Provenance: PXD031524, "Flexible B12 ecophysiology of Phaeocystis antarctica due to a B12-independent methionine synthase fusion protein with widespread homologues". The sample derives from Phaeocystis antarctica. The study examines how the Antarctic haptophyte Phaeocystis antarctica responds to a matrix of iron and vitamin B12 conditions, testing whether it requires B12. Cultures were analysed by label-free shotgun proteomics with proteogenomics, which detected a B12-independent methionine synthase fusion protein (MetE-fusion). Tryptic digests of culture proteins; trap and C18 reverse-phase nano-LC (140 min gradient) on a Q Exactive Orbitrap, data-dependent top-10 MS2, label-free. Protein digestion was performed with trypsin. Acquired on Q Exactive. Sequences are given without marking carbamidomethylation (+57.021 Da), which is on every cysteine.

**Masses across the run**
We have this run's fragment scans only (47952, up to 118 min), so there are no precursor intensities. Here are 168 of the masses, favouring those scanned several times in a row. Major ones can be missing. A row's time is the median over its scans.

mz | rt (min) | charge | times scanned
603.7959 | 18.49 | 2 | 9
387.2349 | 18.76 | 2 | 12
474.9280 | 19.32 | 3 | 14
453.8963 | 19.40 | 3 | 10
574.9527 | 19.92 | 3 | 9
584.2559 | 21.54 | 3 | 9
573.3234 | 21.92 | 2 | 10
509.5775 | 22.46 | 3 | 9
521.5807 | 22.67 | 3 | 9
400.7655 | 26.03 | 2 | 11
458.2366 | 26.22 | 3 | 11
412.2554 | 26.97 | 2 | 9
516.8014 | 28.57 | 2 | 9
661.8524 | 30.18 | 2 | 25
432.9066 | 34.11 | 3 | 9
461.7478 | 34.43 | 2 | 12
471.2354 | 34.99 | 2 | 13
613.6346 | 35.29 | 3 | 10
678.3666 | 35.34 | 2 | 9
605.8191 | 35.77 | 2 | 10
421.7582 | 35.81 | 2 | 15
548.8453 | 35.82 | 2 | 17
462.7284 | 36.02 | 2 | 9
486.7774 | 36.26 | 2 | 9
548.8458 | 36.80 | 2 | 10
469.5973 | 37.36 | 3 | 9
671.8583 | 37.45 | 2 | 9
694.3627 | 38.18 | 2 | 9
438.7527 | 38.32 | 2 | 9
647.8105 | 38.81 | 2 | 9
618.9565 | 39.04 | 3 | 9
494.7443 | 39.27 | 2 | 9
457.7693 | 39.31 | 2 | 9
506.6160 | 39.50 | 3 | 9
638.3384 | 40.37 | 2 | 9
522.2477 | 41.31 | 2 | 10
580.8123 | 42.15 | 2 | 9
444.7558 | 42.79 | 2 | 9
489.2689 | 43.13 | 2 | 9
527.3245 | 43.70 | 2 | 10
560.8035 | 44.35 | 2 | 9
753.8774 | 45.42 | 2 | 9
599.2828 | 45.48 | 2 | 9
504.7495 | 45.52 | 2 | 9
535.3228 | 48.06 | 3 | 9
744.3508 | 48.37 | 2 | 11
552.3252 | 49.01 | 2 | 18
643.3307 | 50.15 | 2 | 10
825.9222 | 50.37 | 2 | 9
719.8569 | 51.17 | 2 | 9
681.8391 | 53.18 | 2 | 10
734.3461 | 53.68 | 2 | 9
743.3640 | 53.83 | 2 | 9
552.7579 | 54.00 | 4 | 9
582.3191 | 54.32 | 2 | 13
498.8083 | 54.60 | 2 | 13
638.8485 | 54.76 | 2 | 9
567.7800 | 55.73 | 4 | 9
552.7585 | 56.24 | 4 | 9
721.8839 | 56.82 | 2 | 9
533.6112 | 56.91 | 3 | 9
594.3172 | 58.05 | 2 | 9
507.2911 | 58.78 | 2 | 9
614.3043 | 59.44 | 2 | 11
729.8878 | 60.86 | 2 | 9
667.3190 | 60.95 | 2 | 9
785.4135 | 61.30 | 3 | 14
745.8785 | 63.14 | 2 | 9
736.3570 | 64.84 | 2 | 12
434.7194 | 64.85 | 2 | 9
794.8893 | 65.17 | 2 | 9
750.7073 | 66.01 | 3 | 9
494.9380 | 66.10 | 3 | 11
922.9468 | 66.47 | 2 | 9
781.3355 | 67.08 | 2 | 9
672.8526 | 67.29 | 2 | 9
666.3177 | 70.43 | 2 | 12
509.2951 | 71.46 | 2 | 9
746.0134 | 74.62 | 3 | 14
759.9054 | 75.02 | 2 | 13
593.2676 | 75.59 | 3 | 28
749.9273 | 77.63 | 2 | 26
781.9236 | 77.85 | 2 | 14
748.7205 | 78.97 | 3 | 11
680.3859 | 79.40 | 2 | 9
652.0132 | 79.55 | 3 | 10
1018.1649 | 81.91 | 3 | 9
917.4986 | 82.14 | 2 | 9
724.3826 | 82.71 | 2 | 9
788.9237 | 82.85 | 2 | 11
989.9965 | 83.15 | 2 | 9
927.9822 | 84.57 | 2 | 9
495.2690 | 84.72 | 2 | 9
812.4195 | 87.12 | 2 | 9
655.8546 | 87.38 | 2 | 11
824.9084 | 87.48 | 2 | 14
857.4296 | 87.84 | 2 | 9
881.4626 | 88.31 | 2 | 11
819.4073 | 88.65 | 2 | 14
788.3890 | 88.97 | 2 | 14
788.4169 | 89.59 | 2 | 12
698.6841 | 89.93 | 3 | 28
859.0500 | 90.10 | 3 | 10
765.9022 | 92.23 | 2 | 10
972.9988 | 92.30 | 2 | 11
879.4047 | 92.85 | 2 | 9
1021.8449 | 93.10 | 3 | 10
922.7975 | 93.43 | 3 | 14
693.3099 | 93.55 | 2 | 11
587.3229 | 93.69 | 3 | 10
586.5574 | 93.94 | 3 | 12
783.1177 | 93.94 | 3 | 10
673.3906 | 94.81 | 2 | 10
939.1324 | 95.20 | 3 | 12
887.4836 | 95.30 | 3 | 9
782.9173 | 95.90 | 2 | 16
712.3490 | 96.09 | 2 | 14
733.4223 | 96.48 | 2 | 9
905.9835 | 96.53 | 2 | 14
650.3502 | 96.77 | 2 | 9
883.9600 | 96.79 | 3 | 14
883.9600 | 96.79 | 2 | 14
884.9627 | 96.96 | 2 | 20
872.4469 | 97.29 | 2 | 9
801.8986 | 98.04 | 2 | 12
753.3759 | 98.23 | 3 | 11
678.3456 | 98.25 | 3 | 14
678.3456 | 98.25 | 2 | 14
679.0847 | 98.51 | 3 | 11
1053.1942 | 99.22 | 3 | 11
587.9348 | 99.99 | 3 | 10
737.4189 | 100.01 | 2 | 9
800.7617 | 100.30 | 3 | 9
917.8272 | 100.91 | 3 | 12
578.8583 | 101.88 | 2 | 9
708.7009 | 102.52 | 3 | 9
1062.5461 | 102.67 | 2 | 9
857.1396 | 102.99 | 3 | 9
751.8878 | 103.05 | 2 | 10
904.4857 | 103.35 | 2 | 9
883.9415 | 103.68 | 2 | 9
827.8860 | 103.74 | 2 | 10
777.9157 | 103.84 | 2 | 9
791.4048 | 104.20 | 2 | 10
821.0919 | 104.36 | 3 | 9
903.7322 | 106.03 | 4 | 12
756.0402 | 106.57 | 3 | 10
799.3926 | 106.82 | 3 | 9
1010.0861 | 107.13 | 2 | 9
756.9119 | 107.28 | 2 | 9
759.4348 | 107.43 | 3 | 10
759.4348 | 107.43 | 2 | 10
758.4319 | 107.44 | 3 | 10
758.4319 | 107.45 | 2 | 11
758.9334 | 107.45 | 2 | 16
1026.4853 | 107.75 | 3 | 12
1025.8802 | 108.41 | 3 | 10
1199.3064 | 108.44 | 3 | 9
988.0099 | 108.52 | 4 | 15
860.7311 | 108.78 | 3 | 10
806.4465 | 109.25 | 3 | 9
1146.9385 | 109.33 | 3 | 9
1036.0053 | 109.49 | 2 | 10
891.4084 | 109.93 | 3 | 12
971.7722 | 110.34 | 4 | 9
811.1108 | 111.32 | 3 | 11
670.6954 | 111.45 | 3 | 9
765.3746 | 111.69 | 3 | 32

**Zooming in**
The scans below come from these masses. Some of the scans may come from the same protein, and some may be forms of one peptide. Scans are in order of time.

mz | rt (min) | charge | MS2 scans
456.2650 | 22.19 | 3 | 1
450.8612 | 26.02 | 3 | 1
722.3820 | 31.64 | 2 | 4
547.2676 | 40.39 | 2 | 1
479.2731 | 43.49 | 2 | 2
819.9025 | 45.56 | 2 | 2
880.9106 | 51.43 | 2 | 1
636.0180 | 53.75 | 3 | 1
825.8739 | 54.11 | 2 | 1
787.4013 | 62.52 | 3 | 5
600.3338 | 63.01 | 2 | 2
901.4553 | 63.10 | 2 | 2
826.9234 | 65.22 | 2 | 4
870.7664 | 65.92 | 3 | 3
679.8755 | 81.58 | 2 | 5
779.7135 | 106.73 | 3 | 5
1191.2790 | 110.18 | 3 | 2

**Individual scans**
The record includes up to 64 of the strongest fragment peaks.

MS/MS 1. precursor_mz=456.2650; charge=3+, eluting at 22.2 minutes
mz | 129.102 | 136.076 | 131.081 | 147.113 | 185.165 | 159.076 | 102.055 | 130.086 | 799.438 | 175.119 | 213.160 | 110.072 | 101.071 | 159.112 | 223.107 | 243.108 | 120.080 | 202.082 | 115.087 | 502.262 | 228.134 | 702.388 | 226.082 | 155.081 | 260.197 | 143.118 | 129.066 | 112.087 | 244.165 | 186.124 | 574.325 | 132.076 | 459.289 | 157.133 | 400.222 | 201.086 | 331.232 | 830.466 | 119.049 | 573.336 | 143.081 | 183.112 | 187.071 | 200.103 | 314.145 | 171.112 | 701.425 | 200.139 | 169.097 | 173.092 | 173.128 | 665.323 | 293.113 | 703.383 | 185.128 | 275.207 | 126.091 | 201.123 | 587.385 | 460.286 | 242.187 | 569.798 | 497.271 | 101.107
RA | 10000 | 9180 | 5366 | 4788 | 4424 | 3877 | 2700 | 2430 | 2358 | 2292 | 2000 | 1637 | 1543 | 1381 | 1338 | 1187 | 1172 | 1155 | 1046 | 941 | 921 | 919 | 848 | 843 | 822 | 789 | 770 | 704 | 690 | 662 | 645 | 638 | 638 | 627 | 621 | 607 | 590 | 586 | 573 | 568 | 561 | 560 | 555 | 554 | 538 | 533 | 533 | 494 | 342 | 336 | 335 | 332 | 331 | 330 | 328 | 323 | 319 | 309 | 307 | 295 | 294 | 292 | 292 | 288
Fragment matches: {"immonium Q": 101.071, "immonium K": 101.107, "y1-18": 129.102, "y1-17": 130.086, "y1": 147.113, "a2": 185.165, "b2": 213.160, "internal-GGQ": 243.108, "y2": 275.207, "internal-GQGA": 314.145, "y9^2": 400.222, "y5": 460.286, "y8": 702.388, "y9": 799.438}
Suggested sequence: IVLNQPGGQGAGKK
Certainty: 0.90
Alternative assignments: none

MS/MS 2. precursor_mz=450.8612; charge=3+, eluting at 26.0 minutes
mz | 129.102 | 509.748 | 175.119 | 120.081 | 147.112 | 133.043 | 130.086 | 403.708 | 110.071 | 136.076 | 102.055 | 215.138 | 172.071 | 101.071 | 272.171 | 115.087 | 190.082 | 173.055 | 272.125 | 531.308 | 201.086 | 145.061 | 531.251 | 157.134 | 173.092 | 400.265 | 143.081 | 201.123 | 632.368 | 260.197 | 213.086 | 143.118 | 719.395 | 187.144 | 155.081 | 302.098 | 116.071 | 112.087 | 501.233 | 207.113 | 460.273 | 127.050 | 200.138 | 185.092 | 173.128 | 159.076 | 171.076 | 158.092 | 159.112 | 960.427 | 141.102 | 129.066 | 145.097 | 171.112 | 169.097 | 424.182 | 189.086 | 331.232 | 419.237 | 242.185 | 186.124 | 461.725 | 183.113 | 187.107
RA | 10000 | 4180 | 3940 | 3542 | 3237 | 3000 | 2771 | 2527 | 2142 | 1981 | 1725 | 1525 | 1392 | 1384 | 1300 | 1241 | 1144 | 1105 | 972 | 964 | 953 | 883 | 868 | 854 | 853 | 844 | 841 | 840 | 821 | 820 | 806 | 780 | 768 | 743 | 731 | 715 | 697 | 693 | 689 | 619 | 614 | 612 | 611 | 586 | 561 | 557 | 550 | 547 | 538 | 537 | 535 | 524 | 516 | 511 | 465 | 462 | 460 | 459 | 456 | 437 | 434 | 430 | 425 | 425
Fragment matches: {"immonium R-17": 112.087, "immonium F": 120.081, "immonium C(cam)": 133.043, "a2": 145.061, "y1-17": 158.092, "b2": 173.055, "y1": 175.119, "y6^2": 403.708, "y3": 419.237, "y8-17^2": 501.233, "y8^2": 509.748}
Suggested sequence: DGCPDACRPFR
Certainty: 0.99
Alternative assignments: none

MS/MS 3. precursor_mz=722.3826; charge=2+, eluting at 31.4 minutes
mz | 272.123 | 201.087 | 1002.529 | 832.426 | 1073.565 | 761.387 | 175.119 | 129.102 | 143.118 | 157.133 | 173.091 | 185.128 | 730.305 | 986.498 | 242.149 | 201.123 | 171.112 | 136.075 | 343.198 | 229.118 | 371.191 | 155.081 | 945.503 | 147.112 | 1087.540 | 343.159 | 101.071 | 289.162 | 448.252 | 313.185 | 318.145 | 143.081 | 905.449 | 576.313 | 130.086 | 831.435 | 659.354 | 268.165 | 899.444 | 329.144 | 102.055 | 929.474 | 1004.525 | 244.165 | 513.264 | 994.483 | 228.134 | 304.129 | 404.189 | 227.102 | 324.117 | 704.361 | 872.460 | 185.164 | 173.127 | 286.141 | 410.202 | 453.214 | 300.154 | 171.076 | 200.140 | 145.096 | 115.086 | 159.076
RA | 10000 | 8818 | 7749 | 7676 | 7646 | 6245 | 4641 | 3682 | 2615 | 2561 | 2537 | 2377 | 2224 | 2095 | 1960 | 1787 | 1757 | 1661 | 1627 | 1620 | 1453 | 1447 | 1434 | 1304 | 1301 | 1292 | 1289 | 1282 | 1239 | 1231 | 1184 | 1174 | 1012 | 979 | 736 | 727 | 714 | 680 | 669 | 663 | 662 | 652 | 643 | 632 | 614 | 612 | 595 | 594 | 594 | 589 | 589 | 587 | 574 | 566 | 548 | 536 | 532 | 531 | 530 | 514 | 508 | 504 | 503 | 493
Fragment matches: {"immonium Q": 101.071, "immonium E": 102.055, "internal-AV-28": 143.118, "internal-LA-28": 157.133, "internal-AV": 171.112, "a2": 173.091, "y1": 175.119, "internal-LA": 185.128, "b2": 201.087, "internal-VAG": 228.134, "internal-AVA": 242.149, "b3": 272.123, "internal-EAV": 300.154, "internal-AGLA": 313.185, "a4": 343.198, "b4": 371.191, "y4": 448.252, "y5": 576.313, "y6": 704.361, "y7": 761.387, "y8": 832.426, "y9": 945.503, "y10": 1002.529, "y11": 1073.565}
Suggested sequence: AEAVAGLAGQQSSVR
Certainty: 0.99
Alternative assignments: none

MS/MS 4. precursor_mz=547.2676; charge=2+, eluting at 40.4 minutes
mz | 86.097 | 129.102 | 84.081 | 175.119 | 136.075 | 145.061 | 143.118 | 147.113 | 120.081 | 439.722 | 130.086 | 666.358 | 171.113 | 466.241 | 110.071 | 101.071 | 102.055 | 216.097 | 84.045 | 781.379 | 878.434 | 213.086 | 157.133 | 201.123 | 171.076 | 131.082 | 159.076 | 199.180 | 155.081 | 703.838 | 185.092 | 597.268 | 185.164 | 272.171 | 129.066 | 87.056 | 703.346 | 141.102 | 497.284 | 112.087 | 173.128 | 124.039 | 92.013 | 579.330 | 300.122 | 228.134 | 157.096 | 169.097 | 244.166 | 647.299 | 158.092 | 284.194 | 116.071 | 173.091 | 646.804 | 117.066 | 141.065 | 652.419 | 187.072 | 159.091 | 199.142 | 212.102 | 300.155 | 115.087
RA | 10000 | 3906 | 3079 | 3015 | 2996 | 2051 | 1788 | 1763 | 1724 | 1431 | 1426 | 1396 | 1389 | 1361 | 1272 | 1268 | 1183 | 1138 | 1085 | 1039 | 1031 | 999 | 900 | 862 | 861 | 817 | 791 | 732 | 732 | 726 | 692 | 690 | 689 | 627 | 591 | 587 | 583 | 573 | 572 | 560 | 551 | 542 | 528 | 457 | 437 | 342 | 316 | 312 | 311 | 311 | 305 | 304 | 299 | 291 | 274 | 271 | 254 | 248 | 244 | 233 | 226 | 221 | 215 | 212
Fragment matches: {"immonium L/I": 86.097, "immonium R-17": 112.087, "a2": 117.066, "immonium F": 120.081, "b2": 145.061, "y1-17": 158.092, "y1": 175.119, "b3": 216.097, "y8^2": 439.722, "y4": 466.241, "y5": 579.330, "y6": 666.358, "y7": 781.379, "y8": 878.434}
Suggested sequence: SGAPDSLGSFR
Certainty: 0.99
Alternative assignments: none

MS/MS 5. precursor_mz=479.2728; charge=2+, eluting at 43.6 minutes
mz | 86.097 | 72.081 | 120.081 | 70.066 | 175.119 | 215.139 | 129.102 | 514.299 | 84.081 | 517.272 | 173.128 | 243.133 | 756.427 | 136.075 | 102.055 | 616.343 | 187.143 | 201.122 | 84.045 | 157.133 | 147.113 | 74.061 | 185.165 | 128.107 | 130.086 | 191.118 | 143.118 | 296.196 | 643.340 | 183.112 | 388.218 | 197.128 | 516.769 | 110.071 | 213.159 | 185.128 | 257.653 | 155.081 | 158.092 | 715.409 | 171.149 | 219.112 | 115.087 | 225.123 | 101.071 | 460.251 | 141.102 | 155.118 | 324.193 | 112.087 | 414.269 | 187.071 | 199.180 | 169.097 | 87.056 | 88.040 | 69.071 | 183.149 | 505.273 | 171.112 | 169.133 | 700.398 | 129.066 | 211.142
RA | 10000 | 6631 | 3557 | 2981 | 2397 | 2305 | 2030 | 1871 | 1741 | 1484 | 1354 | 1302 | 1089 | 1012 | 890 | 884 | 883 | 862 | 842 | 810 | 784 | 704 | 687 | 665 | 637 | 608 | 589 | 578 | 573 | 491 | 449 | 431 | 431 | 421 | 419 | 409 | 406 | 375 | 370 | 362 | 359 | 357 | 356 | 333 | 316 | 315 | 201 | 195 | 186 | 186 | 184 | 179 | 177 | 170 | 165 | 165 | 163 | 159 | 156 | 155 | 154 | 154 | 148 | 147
Fragment matches: no assignments
Suggested sequence: none found

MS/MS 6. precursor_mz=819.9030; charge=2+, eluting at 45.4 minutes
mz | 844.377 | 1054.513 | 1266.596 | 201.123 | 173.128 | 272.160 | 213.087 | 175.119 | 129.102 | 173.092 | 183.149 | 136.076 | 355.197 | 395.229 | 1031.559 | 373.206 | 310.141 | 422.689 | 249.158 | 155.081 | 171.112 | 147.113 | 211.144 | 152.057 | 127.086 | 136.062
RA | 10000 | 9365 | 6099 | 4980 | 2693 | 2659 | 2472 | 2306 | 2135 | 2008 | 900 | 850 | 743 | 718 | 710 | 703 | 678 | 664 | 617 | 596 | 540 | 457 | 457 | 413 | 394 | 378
Fragment matches: {"internal-AT-18": 155.081, "internal-AT": 173.092, "a2": 173.128, "y1": 175.119, "internal-PI-28": 183.149, "b2": 201.123, "internal-PI": 211.144, "internal-PD": 213.087, "b3": 272.160, "internal-PDP": 310.141, "b4-18": 355.197, "b4": 373.206, "y7^2": 422.689, "y7": 844.377, "y9": 1054.513, "y11": 1266.596}
Suggested sequence: SLATPDPIPEEGQER
Certainty: 0.90
Alternative assignments: none

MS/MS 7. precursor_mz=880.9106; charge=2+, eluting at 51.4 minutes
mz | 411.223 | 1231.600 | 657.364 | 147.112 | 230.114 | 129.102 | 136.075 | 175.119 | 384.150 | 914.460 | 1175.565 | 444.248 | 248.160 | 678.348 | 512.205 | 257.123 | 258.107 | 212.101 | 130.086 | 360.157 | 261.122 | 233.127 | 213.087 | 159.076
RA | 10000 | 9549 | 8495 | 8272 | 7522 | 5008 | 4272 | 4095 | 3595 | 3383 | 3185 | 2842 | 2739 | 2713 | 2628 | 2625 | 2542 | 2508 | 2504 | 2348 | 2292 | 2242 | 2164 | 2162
Fragment matches: {"y1-18": 129.102, "y1-17": 130.086, "immonium Y": 136.075, "y1": 147.112, "internal-TQ-18": 212.101, "internal-TQ": 230.114, "internal-PY-28": 233.127, "y2": 248.160, "internal-QQ": 257.123, "internal-EGA": 258.107, "internal-PY": 261.122, "b4-18": 384.150, "y3": 411.223, "b5-18": 512.205, "y5": 657.364, "y8": 914.460, "y11": 1231.600}
Suggested sequence: GDTQQGPYEGAFVYTK
Certainty: 0.90
Alternative assignments: none

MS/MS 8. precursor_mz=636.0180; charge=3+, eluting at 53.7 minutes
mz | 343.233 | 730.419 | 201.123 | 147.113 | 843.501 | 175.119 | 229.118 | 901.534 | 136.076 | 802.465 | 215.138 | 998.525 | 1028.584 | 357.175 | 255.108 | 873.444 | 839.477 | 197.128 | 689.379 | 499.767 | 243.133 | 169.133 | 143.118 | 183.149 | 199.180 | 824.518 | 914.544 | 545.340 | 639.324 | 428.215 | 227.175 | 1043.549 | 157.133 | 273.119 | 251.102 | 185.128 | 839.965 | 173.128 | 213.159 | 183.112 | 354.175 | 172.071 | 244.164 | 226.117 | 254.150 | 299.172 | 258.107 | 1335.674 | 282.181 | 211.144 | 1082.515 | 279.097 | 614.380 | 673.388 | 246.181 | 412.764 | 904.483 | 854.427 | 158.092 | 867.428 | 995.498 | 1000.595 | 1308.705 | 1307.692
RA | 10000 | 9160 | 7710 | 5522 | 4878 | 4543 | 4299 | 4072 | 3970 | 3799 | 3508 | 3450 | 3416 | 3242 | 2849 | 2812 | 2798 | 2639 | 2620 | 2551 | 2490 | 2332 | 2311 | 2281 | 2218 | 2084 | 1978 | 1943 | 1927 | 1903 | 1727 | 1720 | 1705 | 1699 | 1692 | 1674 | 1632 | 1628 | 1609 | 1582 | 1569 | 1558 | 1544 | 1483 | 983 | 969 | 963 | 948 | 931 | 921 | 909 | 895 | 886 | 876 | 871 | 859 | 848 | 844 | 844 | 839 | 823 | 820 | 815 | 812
Fragment matches: {"y1": 147.113, "a2": 201.123, "b2": 229.118, "y2": 246.181, "internal-PLA": 282.181, "y3": 343.233, "y8^2": 412.764, "y6": 614.380, "y8": 824.518, "y16^2": 839.477, "b8": 867.428, "b9": 995.498, "b10": 1082.515}
Suggested sequence: VEAARPQDQSPLASIPVK
Certainty: 0.90
Alternative assignments: none

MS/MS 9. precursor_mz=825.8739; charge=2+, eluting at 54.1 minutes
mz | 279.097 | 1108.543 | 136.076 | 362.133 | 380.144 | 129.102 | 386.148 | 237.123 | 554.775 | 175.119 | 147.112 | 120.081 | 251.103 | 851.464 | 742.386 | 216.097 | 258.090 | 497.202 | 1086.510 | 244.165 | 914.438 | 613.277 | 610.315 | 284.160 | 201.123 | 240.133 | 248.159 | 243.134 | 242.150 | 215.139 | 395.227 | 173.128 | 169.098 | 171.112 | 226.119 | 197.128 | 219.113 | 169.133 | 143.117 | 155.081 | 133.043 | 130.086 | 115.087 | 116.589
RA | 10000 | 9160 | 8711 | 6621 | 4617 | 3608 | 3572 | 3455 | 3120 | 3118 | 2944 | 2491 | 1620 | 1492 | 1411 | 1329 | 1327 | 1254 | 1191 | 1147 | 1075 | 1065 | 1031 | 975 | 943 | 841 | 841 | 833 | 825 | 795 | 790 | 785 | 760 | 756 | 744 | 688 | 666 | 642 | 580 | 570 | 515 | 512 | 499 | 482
Fragment matches: {"immonium F": 120.081, "y1-18": 129.102, "y1-17": 130.086, "immonium C(cam)": 133.043, "immonium Y": 136.076, "y1": 147.112, "internal-NT": 216.097, "internal-QI": 242.150, "y2": 248.159, "a2": 251.103, "internal-PC": 258.090, "b2": 279.097, "b3-18": 362.133, "b3": 380.144, "internal-PCQ": 386.148, "y3": 395.227, "y9^2": 554.775, "y5": 610.315, "internal-PCQIN": 613.277, "y7": 851.464, "y9": 1108.543}
Suggested sequence: YDTYPCQINTFTK
Certainty: 0.99
Alternative assignments: none

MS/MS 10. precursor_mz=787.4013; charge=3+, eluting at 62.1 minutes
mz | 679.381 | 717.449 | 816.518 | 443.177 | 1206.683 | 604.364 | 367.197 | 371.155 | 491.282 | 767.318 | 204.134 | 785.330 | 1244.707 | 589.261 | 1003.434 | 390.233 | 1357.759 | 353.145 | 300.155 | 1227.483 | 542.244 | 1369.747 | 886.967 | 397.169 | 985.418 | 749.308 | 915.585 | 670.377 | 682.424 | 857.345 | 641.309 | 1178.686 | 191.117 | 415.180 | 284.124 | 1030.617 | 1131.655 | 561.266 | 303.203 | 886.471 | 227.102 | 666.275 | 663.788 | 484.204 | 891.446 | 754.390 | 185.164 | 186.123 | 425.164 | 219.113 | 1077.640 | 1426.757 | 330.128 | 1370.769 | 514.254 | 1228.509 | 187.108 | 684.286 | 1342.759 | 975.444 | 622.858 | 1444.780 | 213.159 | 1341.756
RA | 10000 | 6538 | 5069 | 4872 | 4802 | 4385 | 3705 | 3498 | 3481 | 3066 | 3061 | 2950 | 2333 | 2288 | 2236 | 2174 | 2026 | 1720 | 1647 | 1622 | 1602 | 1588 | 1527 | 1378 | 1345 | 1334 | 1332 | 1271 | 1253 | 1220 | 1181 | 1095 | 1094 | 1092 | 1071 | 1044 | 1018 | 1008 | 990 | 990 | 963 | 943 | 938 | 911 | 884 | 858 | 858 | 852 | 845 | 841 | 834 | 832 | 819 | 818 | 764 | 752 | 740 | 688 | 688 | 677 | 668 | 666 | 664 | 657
Fragment matches: no assignments
Suggested sequence: not identified

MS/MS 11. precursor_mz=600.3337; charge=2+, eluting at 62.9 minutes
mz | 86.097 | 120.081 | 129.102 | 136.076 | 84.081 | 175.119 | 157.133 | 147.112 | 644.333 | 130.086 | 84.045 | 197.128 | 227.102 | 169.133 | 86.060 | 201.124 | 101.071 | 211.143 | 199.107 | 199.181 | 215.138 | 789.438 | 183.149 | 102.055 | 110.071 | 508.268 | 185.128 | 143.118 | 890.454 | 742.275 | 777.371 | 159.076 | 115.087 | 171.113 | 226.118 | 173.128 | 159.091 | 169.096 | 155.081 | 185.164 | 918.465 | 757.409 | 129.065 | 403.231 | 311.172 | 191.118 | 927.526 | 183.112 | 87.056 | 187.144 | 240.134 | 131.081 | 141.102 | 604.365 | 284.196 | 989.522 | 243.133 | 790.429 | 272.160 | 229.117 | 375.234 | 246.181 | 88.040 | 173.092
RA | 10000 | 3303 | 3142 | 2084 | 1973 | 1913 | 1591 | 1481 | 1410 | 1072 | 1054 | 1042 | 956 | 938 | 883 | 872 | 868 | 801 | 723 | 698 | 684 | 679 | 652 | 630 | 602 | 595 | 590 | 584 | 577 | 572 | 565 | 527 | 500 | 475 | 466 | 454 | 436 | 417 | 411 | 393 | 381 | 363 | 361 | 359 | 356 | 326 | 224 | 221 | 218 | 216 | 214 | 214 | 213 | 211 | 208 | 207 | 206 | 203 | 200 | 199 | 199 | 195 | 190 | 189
Fragment matches: {"immonium L/I": 86.097, "immonium D": 88.040, "y1": 175.119, "a2": 183.149, "b2": 211.143, "y3": 403.231, "y7": 777.371, "y8": 890.454, "y9": 989.522}
Suggested sequence: LPVLSTADLDR
Certainty: 0.99
Alternative assignments: none

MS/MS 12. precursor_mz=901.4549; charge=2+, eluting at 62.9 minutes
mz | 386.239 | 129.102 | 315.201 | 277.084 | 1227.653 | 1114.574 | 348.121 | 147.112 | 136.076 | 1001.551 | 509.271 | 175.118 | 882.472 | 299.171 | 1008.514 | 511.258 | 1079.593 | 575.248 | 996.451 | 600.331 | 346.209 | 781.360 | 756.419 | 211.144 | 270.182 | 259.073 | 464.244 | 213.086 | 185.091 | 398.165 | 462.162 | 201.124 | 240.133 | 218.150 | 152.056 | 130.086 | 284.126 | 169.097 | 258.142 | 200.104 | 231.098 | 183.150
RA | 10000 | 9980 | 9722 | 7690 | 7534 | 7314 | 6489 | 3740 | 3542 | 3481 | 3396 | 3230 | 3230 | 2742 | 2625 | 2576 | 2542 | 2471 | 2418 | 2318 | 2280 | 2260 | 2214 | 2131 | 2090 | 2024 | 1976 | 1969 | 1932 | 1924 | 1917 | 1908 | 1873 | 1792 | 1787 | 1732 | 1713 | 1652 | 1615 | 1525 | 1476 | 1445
Fragment matches: {"y1-18": 129.102, "y1-17": 130.086, "y1": 147.112, "internal-AP": 169.097, "y2-17": 201.124, "b2-64": 213.086, "y2": 218.150, "internal-APA": 240.133, "b2-18": 259.073, "b2": 277.084, "internal-ANL": 299.171, "y3": 315.201, "b3": 348.121, "y4": 386.239, "b4-64": 398.165, "b4": 462.162, "b5": 575.248, "y6": 600.331, "y8": 756.419, "y12": 1114.574, "y13": 1227.653}
Suggested sequence: M[+15.9949]EANLIDSGVGVVDAPAK
Certainty: 0.99
Alternative assignments: none

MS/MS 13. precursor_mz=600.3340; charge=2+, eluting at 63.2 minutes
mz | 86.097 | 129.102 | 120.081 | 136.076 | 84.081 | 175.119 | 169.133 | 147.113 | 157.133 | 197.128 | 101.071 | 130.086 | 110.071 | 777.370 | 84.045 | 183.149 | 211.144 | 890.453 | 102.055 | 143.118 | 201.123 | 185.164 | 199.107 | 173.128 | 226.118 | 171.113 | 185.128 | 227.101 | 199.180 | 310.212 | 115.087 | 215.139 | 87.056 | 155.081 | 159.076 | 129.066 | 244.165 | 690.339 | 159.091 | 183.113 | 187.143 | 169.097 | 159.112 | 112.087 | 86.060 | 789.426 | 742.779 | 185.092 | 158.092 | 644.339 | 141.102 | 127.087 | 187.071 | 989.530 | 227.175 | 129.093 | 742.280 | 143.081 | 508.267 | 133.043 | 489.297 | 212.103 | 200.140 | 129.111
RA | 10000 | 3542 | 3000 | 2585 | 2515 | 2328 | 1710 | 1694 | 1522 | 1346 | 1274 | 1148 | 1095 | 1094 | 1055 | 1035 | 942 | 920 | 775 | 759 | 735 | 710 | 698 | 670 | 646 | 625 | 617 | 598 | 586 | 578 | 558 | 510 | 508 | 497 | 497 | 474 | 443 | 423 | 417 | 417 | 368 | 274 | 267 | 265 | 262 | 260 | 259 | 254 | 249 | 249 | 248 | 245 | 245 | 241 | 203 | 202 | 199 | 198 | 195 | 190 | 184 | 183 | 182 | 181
The same precursor as scan 11 and at about the same time. The peaks in common include that scan's b2, y1, y7, y8 and y9.
Fragment matches: {"immonium L/I": 86.097, "immonium R-17": 112.087, "y1-17": 158.092, "y1": 175.119, "a2": 183.149, "b2": 211.144, "b3": 310.212, "y6": 690.339, "y7": 777.370, "y8": 890.453, "y9": 989.530}
Suggested sequence: LPVLSTADLDR
Certainty: 0.99
Alternative assignments: none

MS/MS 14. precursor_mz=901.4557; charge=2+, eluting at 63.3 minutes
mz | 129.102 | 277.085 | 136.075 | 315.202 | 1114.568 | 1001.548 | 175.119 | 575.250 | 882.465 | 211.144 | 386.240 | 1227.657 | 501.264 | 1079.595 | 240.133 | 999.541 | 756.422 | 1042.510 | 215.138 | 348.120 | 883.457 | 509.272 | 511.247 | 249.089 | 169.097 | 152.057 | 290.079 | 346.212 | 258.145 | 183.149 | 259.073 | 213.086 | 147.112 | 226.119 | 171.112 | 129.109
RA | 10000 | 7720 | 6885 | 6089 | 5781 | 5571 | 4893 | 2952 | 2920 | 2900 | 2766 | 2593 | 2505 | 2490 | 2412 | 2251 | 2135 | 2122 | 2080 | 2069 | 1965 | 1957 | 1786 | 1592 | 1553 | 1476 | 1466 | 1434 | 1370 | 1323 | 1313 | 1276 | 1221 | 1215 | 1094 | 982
Same precursor as scan 12 and at about the same time. The peaks in common include that scan's b3, b5, y1, y3, y4, y8, y12 and y13.
Fragment matches: {"y1-18": 129.102, "y1": 147.112, "internal-AP": 169.097, "b2-64": 213.086, "internal-APA": 240.133, "a2": 249.089, "b2-18": 259.073, "b2": 277.085, "y3": 315.202, "b3": 348.120, "y4": 386.240, "y5": 501.264, "b5-64": 511.247, "b5": 575.250, "y8": 756.422, "y11": 999.541, "y12": 1114.568, "y13": 1227.657}
Suggested sequence: M[+15.9949]EANLIDSGVGVVDAPAK
Certainty: 0.99
Alternative assignments: none

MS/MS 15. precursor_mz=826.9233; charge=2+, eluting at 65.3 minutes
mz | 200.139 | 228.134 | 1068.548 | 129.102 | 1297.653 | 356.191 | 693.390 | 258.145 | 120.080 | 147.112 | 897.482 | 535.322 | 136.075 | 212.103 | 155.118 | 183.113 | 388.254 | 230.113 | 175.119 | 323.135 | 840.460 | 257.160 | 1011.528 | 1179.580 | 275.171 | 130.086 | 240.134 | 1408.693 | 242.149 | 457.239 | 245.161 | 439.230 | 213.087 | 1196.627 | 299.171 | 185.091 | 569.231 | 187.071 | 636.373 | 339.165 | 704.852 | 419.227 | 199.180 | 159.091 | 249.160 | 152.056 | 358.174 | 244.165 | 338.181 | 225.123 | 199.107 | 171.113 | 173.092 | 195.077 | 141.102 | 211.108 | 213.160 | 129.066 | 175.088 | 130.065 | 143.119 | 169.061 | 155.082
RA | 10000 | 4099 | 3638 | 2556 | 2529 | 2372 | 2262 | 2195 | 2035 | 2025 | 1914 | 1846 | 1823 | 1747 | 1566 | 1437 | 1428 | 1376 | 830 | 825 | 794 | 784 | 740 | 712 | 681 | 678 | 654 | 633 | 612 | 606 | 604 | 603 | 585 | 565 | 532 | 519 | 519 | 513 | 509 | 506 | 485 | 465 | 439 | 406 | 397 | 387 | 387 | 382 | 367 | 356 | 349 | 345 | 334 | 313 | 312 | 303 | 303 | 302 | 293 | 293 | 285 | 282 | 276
Fragment matches: no assignments
Suggested sequence: not identified

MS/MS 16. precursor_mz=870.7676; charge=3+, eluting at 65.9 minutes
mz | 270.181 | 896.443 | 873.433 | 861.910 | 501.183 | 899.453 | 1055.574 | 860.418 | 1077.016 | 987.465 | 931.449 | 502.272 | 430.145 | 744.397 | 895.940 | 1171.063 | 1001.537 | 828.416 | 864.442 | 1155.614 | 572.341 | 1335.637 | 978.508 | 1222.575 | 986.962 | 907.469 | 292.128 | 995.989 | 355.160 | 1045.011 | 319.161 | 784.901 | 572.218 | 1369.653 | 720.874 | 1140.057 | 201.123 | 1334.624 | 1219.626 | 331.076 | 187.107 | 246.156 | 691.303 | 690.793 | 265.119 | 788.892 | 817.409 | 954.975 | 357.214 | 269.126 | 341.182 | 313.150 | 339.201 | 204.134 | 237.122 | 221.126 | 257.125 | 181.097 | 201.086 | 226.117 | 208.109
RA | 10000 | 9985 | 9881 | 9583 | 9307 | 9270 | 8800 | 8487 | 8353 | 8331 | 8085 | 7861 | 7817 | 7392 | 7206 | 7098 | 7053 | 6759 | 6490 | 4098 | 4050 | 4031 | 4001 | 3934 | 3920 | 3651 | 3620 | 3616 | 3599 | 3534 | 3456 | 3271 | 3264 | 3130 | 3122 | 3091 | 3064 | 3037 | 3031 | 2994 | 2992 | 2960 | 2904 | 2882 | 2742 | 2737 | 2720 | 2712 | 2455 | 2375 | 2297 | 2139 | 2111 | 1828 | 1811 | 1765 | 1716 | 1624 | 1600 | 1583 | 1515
Fragment matches: {"y2": 246.156, "b3": 270.181, "b4-18": 339.201, "b4": 357.214, "y4": 502.272, "y6": 744.397, "y16-64^2": 828.416, "y16^2": 860.418, "y7": 873.433, "y17^2": 895.940, "y17^2 M+1": 896.443, "y18-64^2": 899.453, "y18^2": 931.449, "y19-17^2": 986.962, "y19-17^2 M+1": 987.465, "y8": 1001.537, "y20-64^2": 1045.011, "y20^2": 1077.016, "y10-64": 1155.614, "y22^2": 1171.063, "y10": 1219.626, "y11": 1334.624, "y11 M+1": 1335.637}
Suggested sequence: AVVSTYQAASGAGLDAM[+15.9949]KELEQQAR
Certainty: 0.99
Alternative assignments: none

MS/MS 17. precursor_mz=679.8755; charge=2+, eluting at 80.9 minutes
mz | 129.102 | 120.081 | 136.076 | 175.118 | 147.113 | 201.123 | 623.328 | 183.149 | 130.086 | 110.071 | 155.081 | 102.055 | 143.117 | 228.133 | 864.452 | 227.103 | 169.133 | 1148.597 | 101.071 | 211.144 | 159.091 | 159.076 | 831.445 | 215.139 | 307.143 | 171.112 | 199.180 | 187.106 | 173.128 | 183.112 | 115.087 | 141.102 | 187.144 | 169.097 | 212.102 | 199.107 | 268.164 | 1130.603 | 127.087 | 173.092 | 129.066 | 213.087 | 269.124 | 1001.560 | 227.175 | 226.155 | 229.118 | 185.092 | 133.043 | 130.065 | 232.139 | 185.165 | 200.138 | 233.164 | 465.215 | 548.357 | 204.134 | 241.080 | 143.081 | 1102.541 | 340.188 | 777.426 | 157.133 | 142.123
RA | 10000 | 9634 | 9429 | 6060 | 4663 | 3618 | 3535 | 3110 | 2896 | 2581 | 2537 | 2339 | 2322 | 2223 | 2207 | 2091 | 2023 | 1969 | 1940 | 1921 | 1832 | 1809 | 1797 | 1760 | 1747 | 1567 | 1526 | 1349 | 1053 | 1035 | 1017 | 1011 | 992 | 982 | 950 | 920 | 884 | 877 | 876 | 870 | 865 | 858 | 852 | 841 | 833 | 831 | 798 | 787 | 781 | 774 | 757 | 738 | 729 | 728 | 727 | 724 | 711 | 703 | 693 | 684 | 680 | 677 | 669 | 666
Fragment matches: {"immonium F": 120.081, "y1": 175.118, "a2": 183.149, "b2": 211.144, "internal-PGG": 212.102, "internal-GGL": 228.133, "b3": 268.164, "internal-PGGG": 269.124, "y4": 548.357, "y12^2": 623.328, "y6": 777.426, "y7": 864.452, "y11-18": 1130.603, "y11": 1148.597}
Suggested sequence: LPGGGLSNDILFR
Certainty: 0.99
Alternative assignments: none

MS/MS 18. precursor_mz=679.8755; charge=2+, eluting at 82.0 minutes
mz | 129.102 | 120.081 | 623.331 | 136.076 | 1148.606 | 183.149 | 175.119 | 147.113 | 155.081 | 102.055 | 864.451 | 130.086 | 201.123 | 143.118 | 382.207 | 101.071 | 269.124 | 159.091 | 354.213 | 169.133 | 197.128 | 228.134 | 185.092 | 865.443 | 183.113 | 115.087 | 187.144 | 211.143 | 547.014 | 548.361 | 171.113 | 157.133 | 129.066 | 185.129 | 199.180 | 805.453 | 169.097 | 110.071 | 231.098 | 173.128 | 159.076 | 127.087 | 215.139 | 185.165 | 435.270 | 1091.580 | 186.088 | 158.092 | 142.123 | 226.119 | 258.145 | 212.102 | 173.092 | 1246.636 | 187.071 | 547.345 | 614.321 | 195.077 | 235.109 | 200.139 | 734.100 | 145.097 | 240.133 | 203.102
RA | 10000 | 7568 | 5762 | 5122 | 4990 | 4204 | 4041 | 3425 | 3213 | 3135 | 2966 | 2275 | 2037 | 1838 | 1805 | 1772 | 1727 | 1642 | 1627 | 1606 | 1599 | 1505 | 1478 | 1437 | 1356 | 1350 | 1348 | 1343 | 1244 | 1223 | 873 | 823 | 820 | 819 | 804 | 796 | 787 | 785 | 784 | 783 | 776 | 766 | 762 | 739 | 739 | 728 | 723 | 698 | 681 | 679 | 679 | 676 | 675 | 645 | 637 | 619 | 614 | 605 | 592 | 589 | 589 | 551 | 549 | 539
The same precursor as scan 17. Shared peaks include that scan's b2, y1, y4, y7, y11 and y12^2.
Fragment matches: {"immonium F": 120.081, "y1-17": 158.092, "y1": 175.119, "a2": 183.149, "b2": 211.143, "internal-PGG": 212.102, "internal-GGL": 228.134, "internal-GLS-18": 240.133, "internal-GLS": 258.145, "internal-PGGG": 269.124, "a5": 354.213, "b5": 382.207, "y3": 435.270, "y4": 548.361, "y12-18^2": 614.321, "y12^2": 623.331, "y7": 864.451, "y10": 1091.580, "y11": 1148.606}
Suggested sequence: LPGGGLSNDILFR
Certainty: 0.99
Alternative assignments: none

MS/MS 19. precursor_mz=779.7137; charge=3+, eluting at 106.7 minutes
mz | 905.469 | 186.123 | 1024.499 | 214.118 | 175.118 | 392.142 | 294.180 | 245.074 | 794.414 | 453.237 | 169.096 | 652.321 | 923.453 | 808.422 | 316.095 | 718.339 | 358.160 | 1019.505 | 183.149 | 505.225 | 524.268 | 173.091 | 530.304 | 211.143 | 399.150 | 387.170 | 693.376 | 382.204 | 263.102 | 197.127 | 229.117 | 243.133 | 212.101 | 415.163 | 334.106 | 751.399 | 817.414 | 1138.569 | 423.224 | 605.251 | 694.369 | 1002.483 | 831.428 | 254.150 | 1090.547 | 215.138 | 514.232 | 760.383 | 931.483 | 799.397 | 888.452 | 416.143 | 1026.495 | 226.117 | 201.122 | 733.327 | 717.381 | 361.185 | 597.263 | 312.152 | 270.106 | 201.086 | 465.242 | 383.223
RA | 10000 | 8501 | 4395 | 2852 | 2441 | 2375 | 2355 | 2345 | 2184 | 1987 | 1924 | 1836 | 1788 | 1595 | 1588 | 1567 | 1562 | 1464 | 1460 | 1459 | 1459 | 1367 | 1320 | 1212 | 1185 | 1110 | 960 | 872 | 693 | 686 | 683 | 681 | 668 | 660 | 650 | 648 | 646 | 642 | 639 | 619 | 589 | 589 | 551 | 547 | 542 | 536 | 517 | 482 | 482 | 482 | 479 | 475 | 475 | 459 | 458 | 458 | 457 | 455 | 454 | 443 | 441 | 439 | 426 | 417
Fragment matches: {"internal-AT": 173.091, "a2": 186.123, "internal-EA": 201.086, "internal-ID-28": 201.122, "internal-NP": 212.101, "b2": 214.118, "internal-EI-28": 215.138, "internal-ID": 229.117, "internal-EI": 243.133, "internal-DE": 245.074, "internal-PGV": 254.150, "internal-FD": 263.102, "internal-DEI": 358.160, "b3": 361.185, "internal-PGVQ": 382.204, "internal-FDE": 392.142, "y3": 423.224, "y8^2": 453.237, "internal-FDEI": 505.225, "y4": 524.268, "b5": 605.251, "y5": 652.321, "b6": 718.339, "y6": 751.399, "y7": 808.422, "b7": 831.428, "y8-17": 888.452, "y8": 905.469, "y9-17": 1002.483, "y9": 1019.505, "y10": 1090.547}
Suggested sequence: NVFDEIIDEATANPGVQTFEK
Certainty: 0.98
Alternative assignments: none

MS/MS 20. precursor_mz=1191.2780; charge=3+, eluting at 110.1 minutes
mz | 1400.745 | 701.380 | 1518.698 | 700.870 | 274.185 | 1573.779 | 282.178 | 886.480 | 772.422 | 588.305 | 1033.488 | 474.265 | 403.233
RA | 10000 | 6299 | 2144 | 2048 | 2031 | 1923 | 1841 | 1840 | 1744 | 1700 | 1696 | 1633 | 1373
Fragment matches: {"y2": 274.185, "internal-PAL": 282.178, "y3": 403.233, "y4": 474.265, "y5": 588.305, "y6": 701.380, "y7": 772.422, "y8": 886.480, "y9": 1033.488, "b14": 1400.745, "y13": 1518.698}
Suggested sequence: GLEAPALLTNGVYTPLAGQSVEQEVM[+15.9949]NALNAEVR isolated at M+1
Certainty: 0.85
Alternative assignments: none

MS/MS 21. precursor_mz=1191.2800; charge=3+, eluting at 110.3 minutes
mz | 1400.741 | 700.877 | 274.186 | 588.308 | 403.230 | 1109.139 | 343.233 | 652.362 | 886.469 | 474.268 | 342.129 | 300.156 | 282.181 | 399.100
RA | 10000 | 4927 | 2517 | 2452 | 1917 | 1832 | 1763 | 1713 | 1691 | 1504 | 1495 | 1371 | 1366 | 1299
Fragment matches: {"y2": 274.186, "internal-PAL": 282.181, "b3": 300.156, "y3": 403.230, "y4": 474.268, "y5": 588.308, "b7": 652.362, "y8": 886.469, "b14": 1400.741}
Suggested sequence: GLEAPALLTNGVYTPLAGQSVEQEVM[+15.9949]NALNAEVR isolated at M+1
Certainty: 0.55
Alternative assignments: none

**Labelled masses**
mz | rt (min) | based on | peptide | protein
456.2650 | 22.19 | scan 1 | IVLNQPGGQGAGKK | Ras-related protein Rab-11A (A0A7S0HF93)
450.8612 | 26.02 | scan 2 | DGCPDACRPFR | Uncharacterized protein (A0A7S0HED4)
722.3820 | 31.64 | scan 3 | AEAVAGLAGQQSSVR | Phosphotransferase (A0A7S0ELF7)
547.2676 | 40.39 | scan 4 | SGAPDSLGSFR | Uncharacterized protein (A0A7S0HED4)
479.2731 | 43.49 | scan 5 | unassigned | -
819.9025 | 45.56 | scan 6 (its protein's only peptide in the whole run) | SLATPDPIPEEGQER | Uncharacterized protein (A0A7S0I1G0) (rests on one peptide)
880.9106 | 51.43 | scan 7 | GDTQQGPYEGAFVYTK | VDE lipocalin domain-containing protein (A0A7S0EHK6)
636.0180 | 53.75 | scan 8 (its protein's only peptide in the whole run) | VEAARPQDQSPLASIPVK | Uncharacterized protein (A0A7S0EM55) (rests on one peptide)
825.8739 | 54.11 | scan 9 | YDTYPCQINTFTK | VDE lipocalin domain-containing protein (A0A7S0EHK6)
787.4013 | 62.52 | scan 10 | unassigned | -
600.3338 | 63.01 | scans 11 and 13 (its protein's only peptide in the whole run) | LPVLSTADLDR | Peptidase M16C associated domain-containing protein (A0A7S0E829) (rests on one peptide)
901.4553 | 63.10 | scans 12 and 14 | M[+15.9949]EANLIDSGVGVVDAPAK | Translation initiation factor IF-3 (A0A7S0F4E2)
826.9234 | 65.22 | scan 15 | unassigned | -
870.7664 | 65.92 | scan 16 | AVVSTYQAASGAGLDAM[+15.9949]KELEQQAR | Semialdehyde dehydrogenase NAD-binding domain-containing protein (A0A7S0I1P1)
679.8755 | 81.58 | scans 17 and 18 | LPGGGLSNDILFR | VDE lipocalin domain-containing protein (A0A7S0EHK6)
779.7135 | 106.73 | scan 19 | NVFDEIIDEATANPGVQTFEK | Phosphotransferase (A0A7S0ELF7)
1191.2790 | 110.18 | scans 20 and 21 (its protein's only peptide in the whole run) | GLEAPALLTNGVYTPLAGQSVEQEVM[+15.9949]NALNAEVR isolated at M+1 | UDP-glucose:glycoprotein glucosyltransferase (A0A7S0NGR9) (rests on one peptide)

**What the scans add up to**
- Scans 2 and 4: 2 peptides of Uncharacterized protein (PANT1444_LOCUS2791, A0A7S0HED4). These scans cover residues 140-161 of its 193 residues.
- Scans 3 and 19: 2 peptides of Phosphotransferase (PANT1444_LOCUS8954, A0A7S0ELF7). These scans cover residues 125-139 and 347-367 of its 541 residues.
- Scans 7, 9, 17 and 18: 3 peptides of VDE lipocalin domain-containing protein (PANT1444_LOCUS8519, A0A7S0EHK6). These scans cover residues 189-214 and 275-290 of its 375 residues.